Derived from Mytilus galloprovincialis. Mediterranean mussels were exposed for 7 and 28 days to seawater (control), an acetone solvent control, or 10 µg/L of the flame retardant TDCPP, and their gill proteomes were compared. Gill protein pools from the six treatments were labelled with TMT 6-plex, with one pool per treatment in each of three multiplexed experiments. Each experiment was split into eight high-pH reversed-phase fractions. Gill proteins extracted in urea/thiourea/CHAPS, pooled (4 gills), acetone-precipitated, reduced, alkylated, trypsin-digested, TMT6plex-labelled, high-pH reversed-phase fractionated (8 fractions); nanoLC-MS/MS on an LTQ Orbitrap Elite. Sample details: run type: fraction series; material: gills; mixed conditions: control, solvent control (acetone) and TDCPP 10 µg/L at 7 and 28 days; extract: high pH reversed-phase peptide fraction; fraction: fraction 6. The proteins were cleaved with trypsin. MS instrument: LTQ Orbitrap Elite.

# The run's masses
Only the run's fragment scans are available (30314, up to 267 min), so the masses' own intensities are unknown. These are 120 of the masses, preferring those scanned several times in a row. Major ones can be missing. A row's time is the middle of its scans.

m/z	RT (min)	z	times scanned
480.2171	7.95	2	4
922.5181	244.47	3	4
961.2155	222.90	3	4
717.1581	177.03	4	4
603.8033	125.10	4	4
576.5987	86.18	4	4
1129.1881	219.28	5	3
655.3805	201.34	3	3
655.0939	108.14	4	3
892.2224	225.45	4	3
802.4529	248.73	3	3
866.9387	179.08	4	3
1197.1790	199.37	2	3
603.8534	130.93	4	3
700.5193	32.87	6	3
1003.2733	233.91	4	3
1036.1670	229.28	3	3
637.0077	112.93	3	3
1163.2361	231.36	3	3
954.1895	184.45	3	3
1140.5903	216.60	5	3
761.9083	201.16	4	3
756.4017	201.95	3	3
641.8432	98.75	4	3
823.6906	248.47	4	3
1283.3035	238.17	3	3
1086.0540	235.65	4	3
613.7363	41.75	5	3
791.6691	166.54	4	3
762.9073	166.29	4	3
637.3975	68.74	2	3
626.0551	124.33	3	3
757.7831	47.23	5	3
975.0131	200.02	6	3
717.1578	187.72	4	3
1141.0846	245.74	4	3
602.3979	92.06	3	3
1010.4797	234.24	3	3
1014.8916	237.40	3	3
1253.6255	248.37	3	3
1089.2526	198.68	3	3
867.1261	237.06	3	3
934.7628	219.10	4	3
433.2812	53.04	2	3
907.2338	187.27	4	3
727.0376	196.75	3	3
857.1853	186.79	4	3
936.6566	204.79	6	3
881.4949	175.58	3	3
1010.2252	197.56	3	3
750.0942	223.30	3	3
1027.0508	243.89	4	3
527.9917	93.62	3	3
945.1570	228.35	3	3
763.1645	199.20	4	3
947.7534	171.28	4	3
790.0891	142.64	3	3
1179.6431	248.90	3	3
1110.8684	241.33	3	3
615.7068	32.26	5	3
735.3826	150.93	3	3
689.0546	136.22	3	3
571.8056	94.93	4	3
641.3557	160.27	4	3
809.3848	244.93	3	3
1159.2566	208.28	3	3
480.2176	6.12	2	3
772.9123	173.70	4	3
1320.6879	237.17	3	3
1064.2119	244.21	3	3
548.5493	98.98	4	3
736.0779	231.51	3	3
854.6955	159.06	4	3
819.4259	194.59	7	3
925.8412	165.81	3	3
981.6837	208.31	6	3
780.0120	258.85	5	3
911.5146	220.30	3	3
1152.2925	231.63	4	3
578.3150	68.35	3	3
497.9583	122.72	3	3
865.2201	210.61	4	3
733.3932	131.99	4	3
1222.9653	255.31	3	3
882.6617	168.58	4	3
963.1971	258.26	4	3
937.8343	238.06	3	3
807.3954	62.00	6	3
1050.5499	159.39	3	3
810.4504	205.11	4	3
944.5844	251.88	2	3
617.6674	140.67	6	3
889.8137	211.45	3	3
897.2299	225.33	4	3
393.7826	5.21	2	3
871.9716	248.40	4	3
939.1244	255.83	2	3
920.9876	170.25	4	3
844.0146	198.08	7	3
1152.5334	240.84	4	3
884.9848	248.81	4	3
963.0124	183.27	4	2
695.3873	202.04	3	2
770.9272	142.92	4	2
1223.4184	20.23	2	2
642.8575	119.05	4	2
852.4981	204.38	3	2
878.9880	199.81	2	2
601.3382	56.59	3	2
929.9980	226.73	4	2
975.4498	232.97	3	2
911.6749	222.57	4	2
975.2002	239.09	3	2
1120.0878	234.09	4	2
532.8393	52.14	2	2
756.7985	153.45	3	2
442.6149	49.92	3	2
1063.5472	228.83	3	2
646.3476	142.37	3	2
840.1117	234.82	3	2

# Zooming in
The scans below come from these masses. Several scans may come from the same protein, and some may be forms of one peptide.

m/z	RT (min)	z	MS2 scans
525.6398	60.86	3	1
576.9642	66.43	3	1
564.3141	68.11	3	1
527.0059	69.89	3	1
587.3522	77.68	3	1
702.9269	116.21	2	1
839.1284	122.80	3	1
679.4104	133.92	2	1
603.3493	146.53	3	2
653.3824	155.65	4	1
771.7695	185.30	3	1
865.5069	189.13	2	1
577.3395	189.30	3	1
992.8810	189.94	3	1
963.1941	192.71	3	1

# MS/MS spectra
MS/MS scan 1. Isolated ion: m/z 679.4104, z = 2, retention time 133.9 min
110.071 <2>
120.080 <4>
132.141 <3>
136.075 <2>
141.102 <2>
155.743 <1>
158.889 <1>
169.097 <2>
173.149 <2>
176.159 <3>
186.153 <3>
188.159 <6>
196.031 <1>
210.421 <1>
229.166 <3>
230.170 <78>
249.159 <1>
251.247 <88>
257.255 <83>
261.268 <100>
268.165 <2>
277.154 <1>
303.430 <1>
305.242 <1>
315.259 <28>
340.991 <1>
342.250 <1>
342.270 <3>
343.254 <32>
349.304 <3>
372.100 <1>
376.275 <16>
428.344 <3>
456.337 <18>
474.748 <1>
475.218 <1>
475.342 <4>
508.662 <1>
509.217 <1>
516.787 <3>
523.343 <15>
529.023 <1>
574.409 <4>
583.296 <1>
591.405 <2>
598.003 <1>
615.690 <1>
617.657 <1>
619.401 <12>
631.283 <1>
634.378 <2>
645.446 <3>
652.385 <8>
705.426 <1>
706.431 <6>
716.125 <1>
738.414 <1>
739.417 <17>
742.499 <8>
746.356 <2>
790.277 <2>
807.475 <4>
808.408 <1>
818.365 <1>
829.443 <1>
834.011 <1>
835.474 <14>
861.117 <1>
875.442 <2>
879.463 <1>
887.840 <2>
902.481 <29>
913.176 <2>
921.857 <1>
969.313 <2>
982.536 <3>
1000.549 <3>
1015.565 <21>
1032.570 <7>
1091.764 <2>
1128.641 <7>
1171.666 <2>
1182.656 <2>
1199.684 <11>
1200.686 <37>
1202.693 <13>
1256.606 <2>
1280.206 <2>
ID: [+229.1629]-IIYSEFK[+229.1629]
ID confidence: confident, 98%
Protein: Myosin heavy chain (MHC, Q9U0S7)
Explained peaks: 230.170 (tag ion) | 343.254 (b1) | 902.481 (y5) | 315.259 (a1) | 1015.565 (y6) | 456.337 (b2) | 739.417 (y4) | 376.275 (y1) | 523.343 (y2) | 835.474 (b5) | 619.401 (b3) | 652.385 (y3) | 706.431 (b4) | 120.080 (F immonium) | 807.475 (a5) | 428.344 (a2) | 982.536 (b6) | 136.075 (Y immonium) | 591.405 (a3) | 634.378 (y3-H2O)

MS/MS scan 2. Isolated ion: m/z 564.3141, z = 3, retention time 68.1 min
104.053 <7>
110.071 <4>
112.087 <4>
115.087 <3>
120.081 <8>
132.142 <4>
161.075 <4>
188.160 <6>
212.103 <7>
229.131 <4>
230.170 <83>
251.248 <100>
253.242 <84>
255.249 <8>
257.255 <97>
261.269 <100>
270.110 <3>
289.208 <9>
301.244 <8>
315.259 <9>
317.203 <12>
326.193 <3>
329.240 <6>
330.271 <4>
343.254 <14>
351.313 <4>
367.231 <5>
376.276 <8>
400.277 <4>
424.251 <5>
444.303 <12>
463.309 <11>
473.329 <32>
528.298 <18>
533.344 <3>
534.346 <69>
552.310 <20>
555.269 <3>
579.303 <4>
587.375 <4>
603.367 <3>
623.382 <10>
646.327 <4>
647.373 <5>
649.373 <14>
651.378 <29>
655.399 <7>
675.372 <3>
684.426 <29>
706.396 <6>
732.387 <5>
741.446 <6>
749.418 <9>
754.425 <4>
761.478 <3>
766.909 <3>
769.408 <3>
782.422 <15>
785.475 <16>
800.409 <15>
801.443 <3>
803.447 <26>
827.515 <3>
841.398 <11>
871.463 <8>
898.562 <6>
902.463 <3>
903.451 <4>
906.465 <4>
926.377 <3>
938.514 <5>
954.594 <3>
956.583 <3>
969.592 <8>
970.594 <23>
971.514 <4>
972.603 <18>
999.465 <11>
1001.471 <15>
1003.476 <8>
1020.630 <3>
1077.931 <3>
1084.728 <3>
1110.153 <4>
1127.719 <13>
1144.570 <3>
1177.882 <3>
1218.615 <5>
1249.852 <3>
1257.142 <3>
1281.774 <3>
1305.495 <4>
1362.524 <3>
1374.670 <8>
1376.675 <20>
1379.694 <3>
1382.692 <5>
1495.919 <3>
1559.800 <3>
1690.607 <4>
ID: [+229.1629]-SPNFGRPGN[+0.9840]ASK[+229.1629]
ID confidence: confident, 99%
Protein: Myosin heavy chain (MHC, Q9U0S7)
Explained peaks: 230.170 (tag ion) | 534.346 (y3) | 803.447 (y6) | 528.298 (b3) | 649.373 (y4) | 317.203 (b1) | 463.309 (y2) | 289.208 (a1) | 376.276 (y1) | 120.081 (F immonium) | 871.463 (b6-NH3) | 706.396 (y5) | 732.387 (b5) | 647.373 (a4) | 112.087 (R-NH3 immonium) | 579.303 (b9^2+) | 675.372 (b4)

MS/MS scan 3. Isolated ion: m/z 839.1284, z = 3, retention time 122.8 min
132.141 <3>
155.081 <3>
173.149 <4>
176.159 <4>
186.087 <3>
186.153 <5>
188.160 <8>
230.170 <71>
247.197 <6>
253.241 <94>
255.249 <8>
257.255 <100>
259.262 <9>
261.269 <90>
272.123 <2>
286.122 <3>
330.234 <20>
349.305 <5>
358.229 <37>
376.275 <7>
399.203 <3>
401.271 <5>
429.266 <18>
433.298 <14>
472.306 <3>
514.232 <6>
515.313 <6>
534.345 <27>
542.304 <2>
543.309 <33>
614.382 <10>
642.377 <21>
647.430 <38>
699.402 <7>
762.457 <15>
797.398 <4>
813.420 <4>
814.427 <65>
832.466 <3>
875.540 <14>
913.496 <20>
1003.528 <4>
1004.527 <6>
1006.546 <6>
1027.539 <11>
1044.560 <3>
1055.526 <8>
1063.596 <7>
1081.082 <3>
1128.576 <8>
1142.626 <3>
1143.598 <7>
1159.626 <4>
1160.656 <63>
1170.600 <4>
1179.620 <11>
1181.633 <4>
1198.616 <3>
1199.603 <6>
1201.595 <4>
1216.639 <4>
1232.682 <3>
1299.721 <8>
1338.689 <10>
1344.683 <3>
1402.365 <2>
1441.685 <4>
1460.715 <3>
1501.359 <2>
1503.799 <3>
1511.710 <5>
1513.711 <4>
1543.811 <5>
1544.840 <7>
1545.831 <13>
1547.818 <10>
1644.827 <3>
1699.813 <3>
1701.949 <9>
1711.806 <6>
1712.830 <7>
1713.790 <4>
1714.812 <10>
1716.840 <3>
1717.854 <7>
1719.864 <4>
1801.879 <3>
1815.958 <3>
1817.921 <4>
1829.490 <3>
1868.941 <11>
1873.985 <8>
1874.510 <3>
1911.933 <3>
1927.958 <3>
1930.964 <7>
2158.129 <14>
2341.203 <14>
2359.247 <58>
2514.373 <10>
ID: [+229.1629]-QANVGDVNTARPGMLDLTGK[+229.1629]
ID confidence: confident, 99%
Protein: Diazepam-binding inhibitor (GABA receptor modulator, acyl-CoA-binding protein) (MGAL_10B017802, A0A8B6GG94)
Explained peaks: 230.170 (tag ion) | 814.427 (b6) | 1160.656 (y9) | 647.430 (y4) | 358.229 (b1) | 543.309 (b3) | 534.345 (y3) | 642.377 (b4) | 330.234 (a1) | 913.496 (b7) | 429.266 (b2) | 762.457 (y5) | 875.540 (y6) | 433.298 (y2) | 1868.941 (b16) | 1027.539 (b8) | 614.382 (a4) | 1338.689 (b11-NH3) | 1701.949 (y14) | 1873.985 (y16) | 1299.721 (y10-NH3) | 1128.576 (b9) | 1063.596 (y8) | 376.275 (y1) | 699.402 (b5) | 515.313 (a3) | 514.232 (internal PGMLD) | 401.271 (a2) | 797.398 (b6-NH3) | 155.081 (internal PG) | 186.087 (internal AN) | 286.122 (internal PGM) | 399.203 (internal PGML) | 272.123 (internal VGD)

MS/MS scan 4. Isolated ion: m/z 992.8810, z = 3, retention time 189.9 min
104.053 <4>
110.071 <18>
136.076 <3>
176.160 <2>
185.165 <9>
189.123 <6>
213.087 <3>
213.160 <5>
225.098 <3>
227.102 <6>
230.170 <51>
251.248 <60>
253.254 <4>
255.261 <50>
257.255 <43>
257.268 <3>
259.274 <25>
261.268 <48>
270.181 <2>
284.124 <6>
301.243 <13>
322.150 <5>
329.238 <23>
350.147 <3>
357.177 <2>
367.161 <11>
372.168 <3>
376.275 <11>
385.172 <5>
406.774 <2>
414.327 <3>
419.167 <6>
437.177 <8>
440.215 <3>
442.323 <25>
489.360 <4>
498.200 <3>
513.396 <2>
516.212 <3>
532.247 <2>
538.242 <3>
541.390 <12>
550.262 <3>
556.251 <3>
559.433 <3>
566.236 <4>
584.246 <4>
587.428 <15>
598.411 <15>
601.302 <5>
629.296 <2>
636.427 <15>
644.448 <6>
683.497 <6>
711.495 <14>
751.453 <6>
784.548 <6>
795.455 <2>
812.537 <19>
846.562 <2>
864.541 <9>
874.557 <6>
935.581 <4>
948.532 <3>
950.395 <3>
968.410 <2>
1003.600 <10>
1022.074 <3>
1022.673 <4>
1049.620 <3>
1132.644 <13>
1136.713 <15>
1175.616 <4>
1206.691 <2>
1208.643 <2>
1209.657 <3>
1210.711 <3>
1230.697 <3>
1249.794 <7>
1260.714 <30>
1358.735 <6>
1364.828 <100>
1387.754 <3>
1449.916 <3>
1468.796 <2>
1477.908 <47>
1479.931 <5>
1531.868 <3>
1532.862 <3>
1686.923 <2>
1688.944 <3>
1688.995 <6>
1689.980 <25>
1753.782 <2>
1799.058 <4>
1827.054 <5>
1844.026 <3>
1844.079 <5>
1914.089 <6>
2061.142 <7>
ID: [+229.1629]-K[+229.1629]GPAPLNLDIPDHSFPEGTMLVIG
ID confidence: confident, 99%
Protein: Ubiquinol-cytochrome c reductase iron-sulfur subunit (MGAL_10B082079, A0A8B6CGQ6)
Explained peaks: 1364.828 (b9) | 230.170 (tag ion) | 1477.908 (b10) | 1689.980 (b12) | 812.537 (b4) | 110.071 (H immonium) | 1136.713 (b7) | 587.428 (b1) | 437.177 (internal PDHS) | 2061.142 (b15) | 1249.794 (b8) | 784.548 (a4) | 284.124 (internal PEG) | 644.448 (b2) | 1914.089 (b14) | 189.123 (y2) | 385.172 (internal PEGT) | 1827.054 (b13) | 584.246 (internal PDHSF) | 1799.058 (a13) | 1022.673 (b6) | 104.053 (M immonium) | 948.532 (b14-H2O^2+) | 1449.916 (a10) | 516.212 (internal PEGTM) | 559.433 (a1) | 372.168 (internal HSF) | 1022.074 (b15-H2O^2+) | 350.147 (internal PDH) | 629.296 (internal PEGTML) | 270.181 (y3-H2O) | 406.774 (b4^2+)
Further peaks fit a co-eluting peptide: [+229.1629]-VLVGLYEEPEK[+229.1629]PNNALDFLK[+229.1629], 3+, precursor 992.57. Ions: 376.275 (y1) | 442.323 (b2) | 489.360 (y2) | 541.390 (b3) | 598.411 (b4) | 636.427 (y3) | 711.495 (b5) | 751.453 (y4) | 864.541 (y5) | 874.557 (b6) | 1003.600 (b7) | 1049.620 (y7) | 1132.644 (b8) | 1260.714 (y9) | 1358.735 (b10)

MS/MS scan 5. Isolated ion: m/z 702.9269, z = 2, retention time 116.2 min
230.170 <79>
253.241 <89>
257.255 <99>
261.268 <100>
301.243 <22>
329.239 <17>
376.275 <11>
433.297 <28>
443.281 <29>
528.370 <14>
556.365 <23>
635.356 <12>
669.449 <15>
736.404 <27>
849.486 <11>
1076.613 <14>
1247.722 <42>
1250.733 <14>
ID: [+229.1629]-VNLLTSDGK[+229.1629]
ID confidence: probable, 90%
Competing matches: [+229.1629]-VNILTSDGK[+229.1629] (unlikely, 5%)
The sequence fits with Ile and with Leu.
Protein: Tripartite motif-containing protein 2/3 (MGAL_10B018660, A0A8B6G0I0)
Explained peaks for the leading candidate: 230.170 (tag ion) | 443.281 (b2) | 433.297 (y2) | 736.404 (y5) | 556.365 (b3) | 301.243 (a1) | 329.239 (b1) | 669.449 (b4) | 1076.613 (y8) | 528.370 (a3) | 635.356 (y4) | 849.486 (y6) | 376.275 (y1)

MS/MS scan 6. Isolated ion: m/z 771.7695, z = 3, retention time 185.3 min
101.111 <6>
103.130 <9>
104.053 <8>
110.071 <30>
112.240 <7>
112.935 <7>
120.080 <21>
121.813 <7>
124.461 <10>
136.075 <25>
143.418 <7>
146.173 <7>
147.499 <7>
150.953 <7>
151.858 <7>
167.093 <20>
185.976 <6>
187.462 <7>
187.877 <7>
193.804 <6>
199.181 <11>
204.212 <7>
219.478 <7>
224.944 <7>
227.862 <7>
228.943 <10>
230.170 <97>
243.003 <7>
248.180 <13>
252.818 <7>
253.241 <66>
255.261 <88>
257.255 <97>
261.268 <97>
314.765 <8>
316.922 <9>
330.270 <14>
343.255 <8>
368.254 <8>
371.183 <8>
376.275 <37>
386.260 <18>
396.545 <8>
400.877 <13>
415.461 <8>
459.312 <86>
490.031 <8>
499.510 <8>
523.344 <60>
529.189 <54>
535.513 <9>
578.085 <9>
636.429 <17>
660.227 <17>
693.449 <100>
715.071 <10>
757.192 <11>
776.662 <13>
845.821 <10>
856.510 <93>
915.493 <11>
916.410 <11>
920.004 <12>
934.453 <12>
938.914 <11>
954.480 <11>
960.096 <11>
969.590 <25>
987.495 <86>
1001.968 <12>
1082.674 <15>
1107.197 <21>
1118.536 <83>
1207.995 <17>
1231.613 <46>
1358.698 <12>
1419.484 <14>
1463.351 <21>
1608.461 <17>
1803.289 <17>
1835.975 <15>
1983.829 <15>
ID: TK[+229.1629]PSNDDMLIIYGLFK[+229.1629]
ID confidence: confident, 99%
Protein: Diazepam-binding inhibitor (GABA receptor modulator, acyl-CoA-binding protein) (MGAL_10B017802, A0A8B6GG94)
Explained peaks: 693.449 (y4) | 230.170 (tag ion) | 856.510 (y5) | 987.495 (b7) | 459.312 (b2) | 1118.536 (b8) | 523.344 (y2) | 529.189 (internal PSNDD) | 1231.613 (b9) | 376.275 (y1) | 136.075 (Y immonium) | 969.590 (y6) | 120.080 (F immonium) | 636.429 (y3) | 660.227 (internal PSNDDM) | 1082.674 (y7) | 104.053 (M immonium)

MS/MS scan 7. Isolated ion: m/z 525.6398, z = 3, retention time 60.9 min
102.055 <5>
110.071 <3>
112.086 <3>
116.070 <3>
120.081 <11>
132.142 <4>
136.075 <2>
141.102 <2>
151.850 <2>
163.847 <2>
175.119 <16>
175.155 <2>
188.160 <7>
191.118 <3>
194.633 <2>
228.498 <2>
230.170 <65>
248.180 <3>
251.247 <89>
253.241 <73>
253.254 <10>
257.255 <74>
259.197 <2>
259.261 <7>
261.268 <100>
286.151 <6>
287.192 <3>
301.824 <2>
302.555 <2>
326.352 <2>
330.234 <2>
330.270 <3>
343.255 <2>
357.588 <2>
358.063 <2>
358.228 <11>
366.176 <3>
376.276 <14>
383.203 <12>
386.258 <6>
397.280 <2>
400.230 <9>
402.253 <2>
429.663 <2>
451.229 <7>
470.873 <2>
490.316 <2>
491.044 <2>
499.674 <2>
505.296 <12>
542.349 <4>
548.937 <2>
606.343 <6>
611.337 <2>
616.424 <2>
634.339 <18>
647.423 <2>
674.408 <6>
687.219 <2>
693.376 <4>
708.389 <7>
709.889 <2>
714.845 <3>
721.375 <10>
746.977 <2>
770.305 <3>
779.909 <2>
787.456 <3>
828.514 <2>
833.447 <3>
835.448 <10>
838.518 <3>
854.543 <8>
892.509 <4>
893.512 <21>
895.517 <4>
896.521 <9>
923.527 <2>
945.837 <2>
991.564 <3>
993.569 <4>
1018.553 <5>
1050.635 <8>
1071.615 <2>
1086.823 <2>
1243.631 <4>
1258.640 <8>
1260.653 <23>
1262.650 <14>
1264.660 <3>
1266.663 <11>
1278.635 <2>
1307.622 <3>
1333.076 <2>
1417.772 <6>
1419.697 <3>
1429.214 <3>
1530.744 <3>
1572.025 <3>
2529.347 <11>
ID: [+229.1629]-GAFESPK[+229.1629]PQR
ID confidence: probable, 90%
Protein: Uncharacterized protein (MGAL_10B051591, A0A8B6F5F5)
Explained peaks: 230.170 (tag ion) | 634.339 (b4) | 175.119 (y1) | 383.203 (y3-NH3) | 505.296 (b3) | 120.081 (F immonium) | 358.228 (b2) | 721.375 (b5) | 400.230 (y3) | 854.543 (y5) | 286.151 (y2-NH3) | 606.343 (a4) | 102.055 (E immonium) | 693.376 (a5) | 287.192 (b1) | 112.086 (R-NH3 immonium) | 330.234 (a2) | 259.197 (a1)

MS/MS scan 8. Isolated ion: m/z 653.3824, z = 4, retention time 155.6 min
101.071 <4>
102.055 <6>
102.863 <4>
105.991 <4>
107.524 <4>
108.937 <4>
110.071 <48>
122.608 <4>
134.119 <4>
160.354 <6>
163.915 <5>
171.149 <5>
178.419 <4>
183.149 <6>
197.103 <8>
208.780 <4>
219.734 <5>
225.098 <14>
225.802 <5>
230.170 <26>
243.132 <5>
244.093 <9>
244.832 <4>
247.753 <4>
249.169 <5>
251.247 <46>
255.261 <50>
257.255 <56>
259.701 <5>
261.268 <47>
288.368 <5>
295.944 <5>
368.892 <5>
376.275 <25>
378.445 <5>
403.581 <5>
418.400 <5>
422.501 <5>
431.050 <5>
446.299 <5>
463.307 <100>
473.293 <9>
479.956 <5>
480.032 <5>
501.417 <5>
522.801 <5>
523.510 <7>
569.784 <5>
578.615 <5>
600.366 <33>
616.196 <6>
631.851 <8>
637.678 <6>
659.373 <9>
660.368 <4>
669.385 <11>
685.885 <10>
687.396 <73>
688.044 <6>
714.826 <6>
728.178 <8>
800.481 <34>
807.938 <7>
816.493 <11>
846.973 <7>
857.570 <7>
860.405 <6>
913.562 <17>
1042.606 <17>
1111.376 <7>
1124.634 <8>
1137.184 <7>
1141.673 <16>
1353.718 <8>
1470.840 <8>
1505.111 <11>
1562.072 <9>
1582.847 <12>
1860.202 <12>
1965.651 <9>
ID: [+229.1629]-NK[+229.1629]DPINETVVELLSHSK[+229.1629]
ID confidence: confident, 99%
Protein: Myosin heavy chain (MHC, Q9U0S7)
Explained peaks: 463.307 (y2) | 687.396 (y4) | 110.071 (H immonium) | 800.481 (y5) | 600.366 (y3) | 230.170 (tag ion) | 376.275 (y1) | 1042.606 (y7) | 1141.673 (y8) | 225.098 (internal SH) | 816.493 (b3) | 669.385 (y4-H2O) | 685.885 (b8^2+) | 244.093 (internal NE) | 473.293 (internal K[+229.1629]D) | 1470.840 (y11) | 197.103 (internal SH-CO) | 102.055 (E immonium) | 243.132 (internal EL)

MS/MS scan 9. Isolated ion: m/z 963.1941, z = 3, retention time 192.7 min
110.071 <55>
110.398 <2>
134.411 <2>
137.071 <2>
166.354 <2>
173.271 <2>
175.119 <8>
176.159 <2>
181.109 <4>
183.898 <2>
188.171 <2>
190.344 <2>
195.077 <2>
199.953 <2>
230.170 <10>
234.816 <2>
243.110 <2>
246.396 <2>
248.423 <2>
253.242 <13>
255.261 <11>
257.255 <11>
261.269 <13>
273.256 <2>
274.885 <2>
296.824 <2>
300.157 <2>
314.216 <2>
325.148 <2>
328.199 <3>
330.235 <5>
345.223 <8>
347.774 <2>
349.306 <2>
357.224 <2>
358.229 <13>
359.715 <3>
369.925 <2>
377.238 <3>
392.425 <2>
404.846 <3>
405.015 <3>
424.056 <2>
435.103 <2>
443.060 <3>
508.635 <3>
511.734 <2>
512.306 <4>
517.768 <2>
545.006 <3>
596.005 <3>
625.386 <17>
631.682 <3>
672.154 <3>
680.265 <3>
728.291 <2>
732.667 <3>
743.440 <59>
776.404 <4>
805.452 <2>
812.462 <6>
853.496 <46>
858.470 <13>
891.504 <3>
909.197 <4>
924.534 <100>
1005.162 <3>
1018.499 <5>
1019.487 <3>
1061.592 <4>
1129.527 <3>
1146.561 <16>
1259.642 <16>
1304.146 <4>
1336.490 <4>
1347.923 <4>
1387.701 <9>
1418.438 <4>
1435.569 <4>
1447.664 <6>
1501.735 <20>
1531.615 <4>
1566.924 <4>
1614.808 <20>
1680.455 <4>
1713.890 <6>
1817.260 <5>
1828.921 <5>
ID: [+229.1629]-QPGLIDAHLVLNQLQC[+57.0215]N[+0.9840]GVLEGIR
ID confidence: confident, 99%
Protein: Myosin heavy chain (MHC, Q9U0S7)
Explained peaks: 924.534 (b7) | 743.440 (y7) | 110.071 (H immonium) | 853.496 (b6) | 1501.735 (y13) | 625.386 (b4) | 1259.642 (y11) | 1146.561 (y10) | 858.470 (y8) | 358.229 (b1) | 230.170 (tag ion) | 1387.701 (y12) | 175.119 (y1) | 345.223 (y3) | 1713.890 (y15) | 330.235 (a1) | 1018.499 (y9) | 1061.592 (b8) | 512.306 (b3) | 328.199 (y3-NH3) | 1129.527 (y10-NH3) | 300.157 (internal IDA) | 243.110 (internal NQ)

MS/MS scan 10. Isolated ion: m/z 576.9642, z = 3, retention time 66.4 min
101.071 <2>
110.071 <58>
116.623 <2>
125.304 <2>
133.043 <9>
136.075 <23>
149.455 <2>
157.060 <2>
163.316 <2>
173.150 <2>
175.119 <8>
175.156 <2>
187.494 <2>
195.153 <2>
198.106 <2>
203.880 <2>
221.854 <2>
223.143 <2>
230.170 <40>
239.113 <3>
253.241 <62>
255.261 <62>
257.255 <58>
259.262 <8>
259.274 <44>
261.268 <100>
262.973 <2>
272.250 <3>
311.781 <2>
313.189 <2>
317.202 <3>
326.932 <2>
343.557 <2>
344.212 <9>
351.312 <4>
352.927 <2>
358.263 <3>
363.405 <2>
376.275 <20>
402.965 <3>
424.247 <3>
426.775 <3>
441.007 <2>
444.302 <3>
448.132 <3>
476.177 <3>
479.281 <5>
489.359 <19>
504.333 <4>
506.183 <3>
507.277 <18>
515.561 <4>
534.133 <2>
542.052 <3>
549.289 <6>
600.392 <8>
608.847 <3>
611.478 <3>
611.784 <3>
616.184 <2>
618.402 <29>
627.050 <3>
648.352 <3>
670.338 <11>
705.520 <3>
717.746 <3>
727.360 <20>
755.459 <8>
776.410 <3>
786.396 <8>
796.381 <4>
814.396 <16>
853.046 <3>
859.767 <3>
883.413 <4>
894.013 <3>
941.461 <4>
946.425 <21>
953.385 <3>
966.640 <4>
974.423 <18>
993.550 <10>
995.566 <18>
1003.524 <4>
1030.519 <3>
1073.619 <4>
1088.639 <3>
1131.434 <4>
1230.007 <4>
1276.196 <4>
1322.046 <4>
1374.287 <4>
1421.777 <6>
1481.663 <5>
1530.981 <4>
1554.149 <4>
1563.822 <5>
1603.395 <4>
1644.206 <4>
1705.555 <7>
ID: [+229.1629]-NYYGSC[+57.0215]HEIK[+229.1629]
ID confidence: confident, 99%
Protein: Uncharacterized protein (MGAL_10B059614, A0A8B6GGY4)
Explained peaks: 110.071 (H immonium) | 230.170 (tag ion) | 618.402 (y3) | 136.075 (Y immonium) | 946.425 (a6) | 376.275 (y1) | 727.360 (b4) | 489.359 (y2) | 974.423 (b6) | 507.277 (b2) | 814.396 (b5) | 670.338 (b3) | 344.212 (b1) | 133.043 (C(cam) immonium) | 755.459 (y4) | 786.396 (a5) | 600.392 (y3-H2O) | 479.281 (a2) | 796.381 (b5-H2O) | 358.263 (y1-H2O)

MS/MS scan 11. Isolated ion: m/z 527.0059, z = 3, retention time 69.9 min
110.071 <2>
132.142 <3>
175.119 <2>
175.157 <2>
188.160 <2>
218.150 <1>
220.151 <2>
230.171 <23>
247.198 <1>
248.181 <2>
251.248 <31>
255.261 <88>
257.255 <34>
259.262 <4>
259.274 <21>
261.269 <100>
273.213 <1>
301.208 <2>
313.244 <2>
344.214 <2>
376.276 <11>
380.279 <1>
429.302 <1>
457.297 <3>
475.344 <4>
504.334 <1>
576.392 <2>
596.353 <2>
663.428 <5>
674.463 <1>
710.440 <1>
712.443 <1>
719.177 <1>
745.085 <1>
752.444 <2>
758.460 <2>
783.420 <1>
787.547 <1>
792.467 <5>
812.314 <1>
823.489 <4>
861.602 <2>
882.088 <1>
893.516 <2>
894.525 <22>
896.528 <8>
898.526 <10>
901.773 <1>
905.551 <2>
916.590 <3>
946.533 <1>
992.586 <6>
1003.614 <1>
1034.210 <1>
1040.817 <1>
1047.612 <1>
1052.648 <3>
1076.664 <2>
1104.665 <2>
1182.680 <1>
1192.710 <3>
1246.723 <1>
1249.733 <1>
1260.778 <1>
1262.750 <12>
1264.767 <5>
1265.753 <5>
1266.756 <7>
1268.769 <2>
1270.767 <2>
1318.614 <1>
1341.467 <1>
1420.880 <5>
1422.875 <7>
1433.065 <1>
ID: [+229.1629]-K[+229.1629]SIESTVK[+229.1629]
ID confidence: probable, 90%
Protein: a variant or close relative of Myosin heavy chain (MHC, Q9U0S7)
Explained peaks: 230.171 (tag ion) | 376.276 (y1) | 992.586 (y7) | 663.428 (y4) | 792.467 (y5) | 475.344 (y2) | 916.590 (b4) | 576.392 (y3) | 1104.665 (b6) | 905.551 (y6) | 1003.614 (b5) | 787.547 (b3) | 674.463 (b2)

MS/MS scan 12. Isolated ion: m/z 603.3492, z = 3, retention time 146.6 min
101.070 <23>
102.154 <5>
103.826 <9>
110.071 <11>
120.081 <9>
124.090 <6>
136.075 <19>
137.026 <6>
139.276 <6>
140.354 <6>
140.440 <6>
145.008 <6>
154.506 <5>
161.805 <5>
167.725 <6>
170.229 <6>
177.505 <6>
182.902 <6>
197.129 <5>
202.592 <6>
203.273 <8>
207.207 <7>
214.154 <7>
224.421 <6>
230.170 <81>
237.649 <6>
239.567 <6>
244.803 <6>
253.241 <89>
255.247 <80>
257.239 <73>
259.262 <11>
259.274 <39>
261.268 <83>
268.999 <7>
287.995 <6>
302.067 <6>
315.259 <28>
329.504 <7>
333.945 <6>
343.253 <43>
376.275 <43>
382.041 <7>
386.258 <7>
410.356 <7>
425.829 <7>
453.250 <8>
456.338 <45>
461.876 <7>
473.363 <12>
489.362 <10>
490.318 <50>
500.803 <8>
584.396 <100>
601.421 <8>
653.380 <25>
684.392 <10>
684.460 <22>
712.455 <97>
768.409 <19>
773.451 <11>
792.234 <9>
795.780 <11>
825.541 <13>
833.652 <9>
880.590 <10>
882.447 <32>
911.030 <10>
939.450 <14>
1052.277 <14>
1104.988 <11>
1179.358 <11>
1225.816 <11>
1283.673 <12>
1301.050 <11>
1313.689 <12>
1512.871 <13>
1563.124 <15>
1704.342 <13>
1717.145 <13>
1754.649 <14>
ID: [+229.1629]-ILQQLTNDYNK[+229.1629]
ID confidence: confident, 99%
Protein: VWFA domain-containing protein (MGAL_10B045153, A0A8B6F364)
Explained peaks: 584.396 (b3) | 712.455 (b4) | 230.170 (tag ion) | 490.318 (y2) | 456.338 (b2) | 343.253 (b1) | 376.275 (y1) | 882.447 (y5) | 315.259 (a1) | 653.380 (y3) | 101.070 (Q immonium) | 684.460 (a4) | 768.409 (y4) | 136.075 (Y immonium) | 825.541 (b5)

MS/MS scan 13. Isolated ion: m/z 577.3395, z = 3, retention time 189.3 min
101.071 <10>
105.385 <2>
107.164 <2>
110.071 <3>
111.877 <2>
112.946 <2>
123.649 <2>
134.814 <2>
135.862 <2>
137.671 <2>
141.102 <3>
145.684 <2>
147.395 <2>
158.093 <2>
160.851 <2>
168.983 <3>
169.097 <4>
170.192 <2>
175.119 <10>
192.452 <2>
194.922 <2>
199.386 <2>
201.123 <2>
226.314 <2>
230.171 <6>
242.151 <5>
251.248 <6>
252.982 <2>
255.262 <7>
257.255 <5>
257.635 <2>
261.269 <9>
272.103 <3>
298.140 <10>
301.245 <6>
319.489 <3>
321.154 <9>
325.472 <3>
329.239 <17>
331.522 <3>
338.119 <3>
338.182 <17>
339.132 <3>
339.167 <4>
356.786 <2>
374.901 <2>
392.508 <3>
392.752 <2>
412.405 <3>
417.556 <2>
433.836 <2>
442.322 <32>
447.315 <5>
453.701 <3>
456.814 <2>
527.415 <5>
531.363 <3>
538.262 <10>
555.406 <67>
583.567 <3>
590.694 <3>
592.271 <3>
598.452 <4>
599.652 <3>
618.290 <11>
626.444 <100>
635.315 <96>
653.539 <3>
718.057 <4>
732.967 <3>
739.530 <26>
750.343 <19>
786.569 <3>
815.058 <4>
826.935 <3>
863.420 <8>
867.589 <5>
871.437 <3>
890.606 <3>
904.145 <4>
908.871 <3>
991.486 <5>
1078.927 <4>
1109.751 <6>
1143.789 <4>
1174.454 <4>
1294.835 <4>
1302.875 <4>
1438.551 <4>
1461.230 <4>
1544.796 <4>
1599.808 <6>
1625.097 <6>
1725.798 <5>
ID: [+229.1629]-VLLALQLDPAEYR
ID confidence: confident, 99%
Protein: Myosin heavy chain (MHC, Q9U0S7)
Explained peaks: 626.444 (b4) | 635.315 (y5) | 555.406 (b3) | 442.322 (b2) | 739.530 (b5) | 750.343 (y6) | 338.182 (y2) | 329.239 (b1) | 618.290 (y5-NH3) | 298.140 (internal PAE) | 175.119 (y1) | 538.262 (y4) | 101.071 (Q immonium) | 321.154 (y2-NH3) | 863.420 (y7) | 230.171 (tag ion) | 301.245 (a1) | 867.589 (b6) | 527.415 (a3) | 242.151 (internal LQ) | 991.486 (y8) | 169.097 (internal PA) | 598.452 (a4) | 141.102 (internal PA-CO) | 158.093 (y1-NH3)

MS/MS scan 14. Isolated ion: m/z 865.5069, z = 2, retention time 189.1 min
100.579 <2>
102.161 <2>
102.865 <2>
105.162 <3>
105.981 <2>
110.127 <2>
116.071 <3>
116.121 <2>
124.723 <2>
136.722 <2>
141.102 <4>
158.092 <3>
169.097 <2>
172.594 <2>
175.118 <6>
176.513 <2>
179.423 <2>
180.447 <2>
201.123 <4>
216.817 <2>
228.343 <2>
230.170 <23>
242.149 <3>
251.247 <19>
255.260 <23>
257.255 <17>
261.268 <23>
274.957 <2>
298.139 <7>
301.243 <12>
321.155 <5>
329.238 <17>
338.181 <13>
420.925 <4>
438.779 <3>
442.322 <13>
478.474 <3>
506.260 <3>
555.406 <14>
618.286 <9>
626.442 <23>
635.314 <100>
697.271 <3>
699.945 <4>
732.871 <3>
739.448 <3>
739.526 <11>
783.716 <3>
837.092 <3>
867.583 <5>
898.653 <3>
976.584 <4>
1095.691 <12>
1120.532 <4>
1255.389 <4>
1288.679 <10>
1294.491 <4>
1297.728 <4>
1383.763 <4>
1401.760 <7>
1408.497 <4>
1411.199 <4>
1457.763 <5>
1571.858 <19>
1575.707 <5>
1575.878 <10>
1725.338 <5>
Same neutral mass as scan 13, in a different charge state and at about the same time. Recurring here: that scan's b2, b3, b4, b5, b6, y1, y2 and y5.
ID: [+229.1629]-VLLALQLDPAEYR
ID confidence: confident, 99%
Protein: Myosin heavy chain (MHC, Q9U0S7)
Explained peaks: 635.314 (y5) | 230.170 (tag ion) | 626.442 (b4) | 329.238 (b1) | 555.406 (b3) | 338.181 (y2) | 442.322 (b2) | 301.243 (a1) | 1095.691 (b8) | 739.526 (b5) | 1288.679 (y11) | 618.286 (y5-NH3) | 298.139 (internal PAE) | 1401.760 (y12) | 175.118 (y1) | 321.155 (y2-NH3) | 867.583 (b6) | 1383.763 (y12-H2O) | 141.102 (internal PA-CO) | 242.149 (internal LQ) | 158.092 (y1-NH3) | 169.097 (internal PA)

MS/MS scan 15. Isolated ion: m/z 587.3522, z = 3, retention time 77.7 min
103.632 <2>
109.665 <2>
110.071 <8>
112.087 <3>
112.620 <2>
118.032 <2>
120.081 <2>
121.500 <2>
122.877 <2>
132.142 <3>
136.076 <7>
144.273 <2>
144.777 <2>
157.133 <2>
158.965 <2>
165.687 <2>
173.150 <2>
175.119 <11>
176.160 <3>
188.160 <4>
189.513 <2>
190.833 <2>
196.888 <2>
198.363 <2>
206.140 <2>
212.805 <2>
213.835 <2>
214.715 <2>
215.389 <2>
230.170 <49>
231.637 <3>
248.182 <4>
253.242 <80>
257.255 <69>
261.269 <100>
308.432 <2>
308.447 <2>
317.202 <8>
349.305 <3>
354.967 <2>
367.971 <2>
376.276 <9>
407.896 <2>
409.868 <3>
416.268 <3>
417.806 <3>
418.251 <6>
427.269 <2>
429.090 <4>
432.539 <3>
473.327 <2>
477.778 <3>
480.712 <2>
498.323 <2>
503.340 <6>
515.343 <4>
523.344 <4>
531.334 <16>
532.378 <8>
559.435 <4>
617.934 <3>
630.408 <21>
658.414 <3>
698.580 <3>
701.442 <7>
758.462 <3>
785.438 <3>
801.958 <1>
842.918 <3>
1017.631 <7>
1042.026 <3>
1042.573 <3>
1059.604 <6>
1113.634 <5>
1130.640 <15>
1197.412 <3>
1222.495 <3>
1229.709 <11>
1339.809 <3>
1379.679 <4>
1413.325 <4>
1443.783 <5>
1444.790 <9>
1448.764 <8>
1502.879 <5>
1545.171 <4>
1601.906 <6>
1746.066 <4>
ID: [+229.1629]-STLVAGQNLDK[+229.1629]R
ID confidence: confident, 99%
Protein: Uncharacterized protein (MGAL_10B092227A, A0A8B6E549)
Explained peaks: 230.170 (tag ion) | 630.408 (b4) | 531.334 (b3) | 1130.640 (y8) | 175.119 (y1) | 1229.709 (y9) | 532.378 (y2) | 317.202 (b1) | 701.442 (b5) | 503.340 (a3) | 418.251 (b2) | 1059.604 (y7) | 1113.634 (b9) | 758.462 (b6) | 1042.573 (y7-NH3) | 112.087 (R-NH3 immonium)

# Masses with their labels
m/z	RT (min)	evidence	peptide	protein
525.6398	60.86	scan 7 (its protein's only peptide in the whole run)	[+229.1629]-GAFESPK[+229.1629]PQR	Uncharacterized protein (A0A8B6F5F5) (rests on one peptide)
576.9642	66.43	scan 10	[+229.1629]-NYYGSC[+57.0215]HEIK[+229.1629]	Uncharacterized protein (A0A8B6GGY4)
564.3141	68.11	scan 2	[+229.1629]-SPNFGRPGN[+0.9840]ASK[+229.1629]	MHC
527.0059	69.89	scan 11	[+229.1629]-K[+229.1629]SIESTVK[+229.1629]	a variant or close relative of MHC
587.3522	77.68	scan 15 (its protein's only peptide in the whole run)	[+229.1629]-STLVAGQNLDK[+229.1629]R	Uncharacterized protein (A0A8B6E549) (rests on one peptide)
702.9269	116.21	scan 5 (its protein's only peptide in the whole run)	[+229.1629]-VNLLTSDGK[+229.1629]	Tripartite motif-containing protein 2/3 (A0A8B6G0I0) (rests on one peptide)
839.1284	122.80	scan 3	[+229.1629]-QANVGDVNTARPGMLDLTGK[+229.1629]	Diazepam-binding inhibitor (GABA receptor modulator, acyl-CoA-binding protein) (A0A8B6GG94)
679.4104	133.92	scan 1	[+229.1629]-IIYSEFK[+229.1629]	MHC
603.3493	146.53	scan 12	[+229.1629]-ILQQLTNDYNK[+229.1629]	VWFA domain-containing protein (A0A8B6F364)
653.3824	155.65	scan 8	[+229.1629]-NK[+229.1629]DPINETVVELLSHSK[+229.1629]	MHC
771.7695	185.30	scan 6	TK[+229.1629]PSNDDMLIIYGLFK[+229.1629]	Diazepam-binding inhibitor (GABA receptor modulator, acyl-CoA-binding protein) (A0A8B6GG94)
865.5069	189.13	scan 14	[+229.1629]-VLLALQLDPAEYR	MHC
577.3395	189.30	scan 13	[+229.1629]-VLLALQLDPAEYR	MHC
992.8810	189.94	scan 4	[+229.1629]-K[+229.1629]GPAPLNLDIPDHSFPEGTMLVIG	Ubiquinol-cytochrome c reductase iron-sulfur subunit (A0A8B6CGQ6)
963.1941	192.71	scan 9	[+229.1629]-QPGLIDAHLVLNQLQC[+57.0215]N[+0.9840]GVLEGIR	MHC

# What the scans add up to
- Scans 1, 2, 8, 9, 11, 13 and 14: 6 peptides of Myosin heavy chain (MHC, Q9U0S7) or of its close relatives.
- Scans 3 and 6: 2 peptides of Diazepam-binding inhibitor (GABA receptor modulator, acyl-CoA-binding protein) (MGAL_10B017802, A0A8B6GG94). These scans cover residues 17-52 of its 86 residues.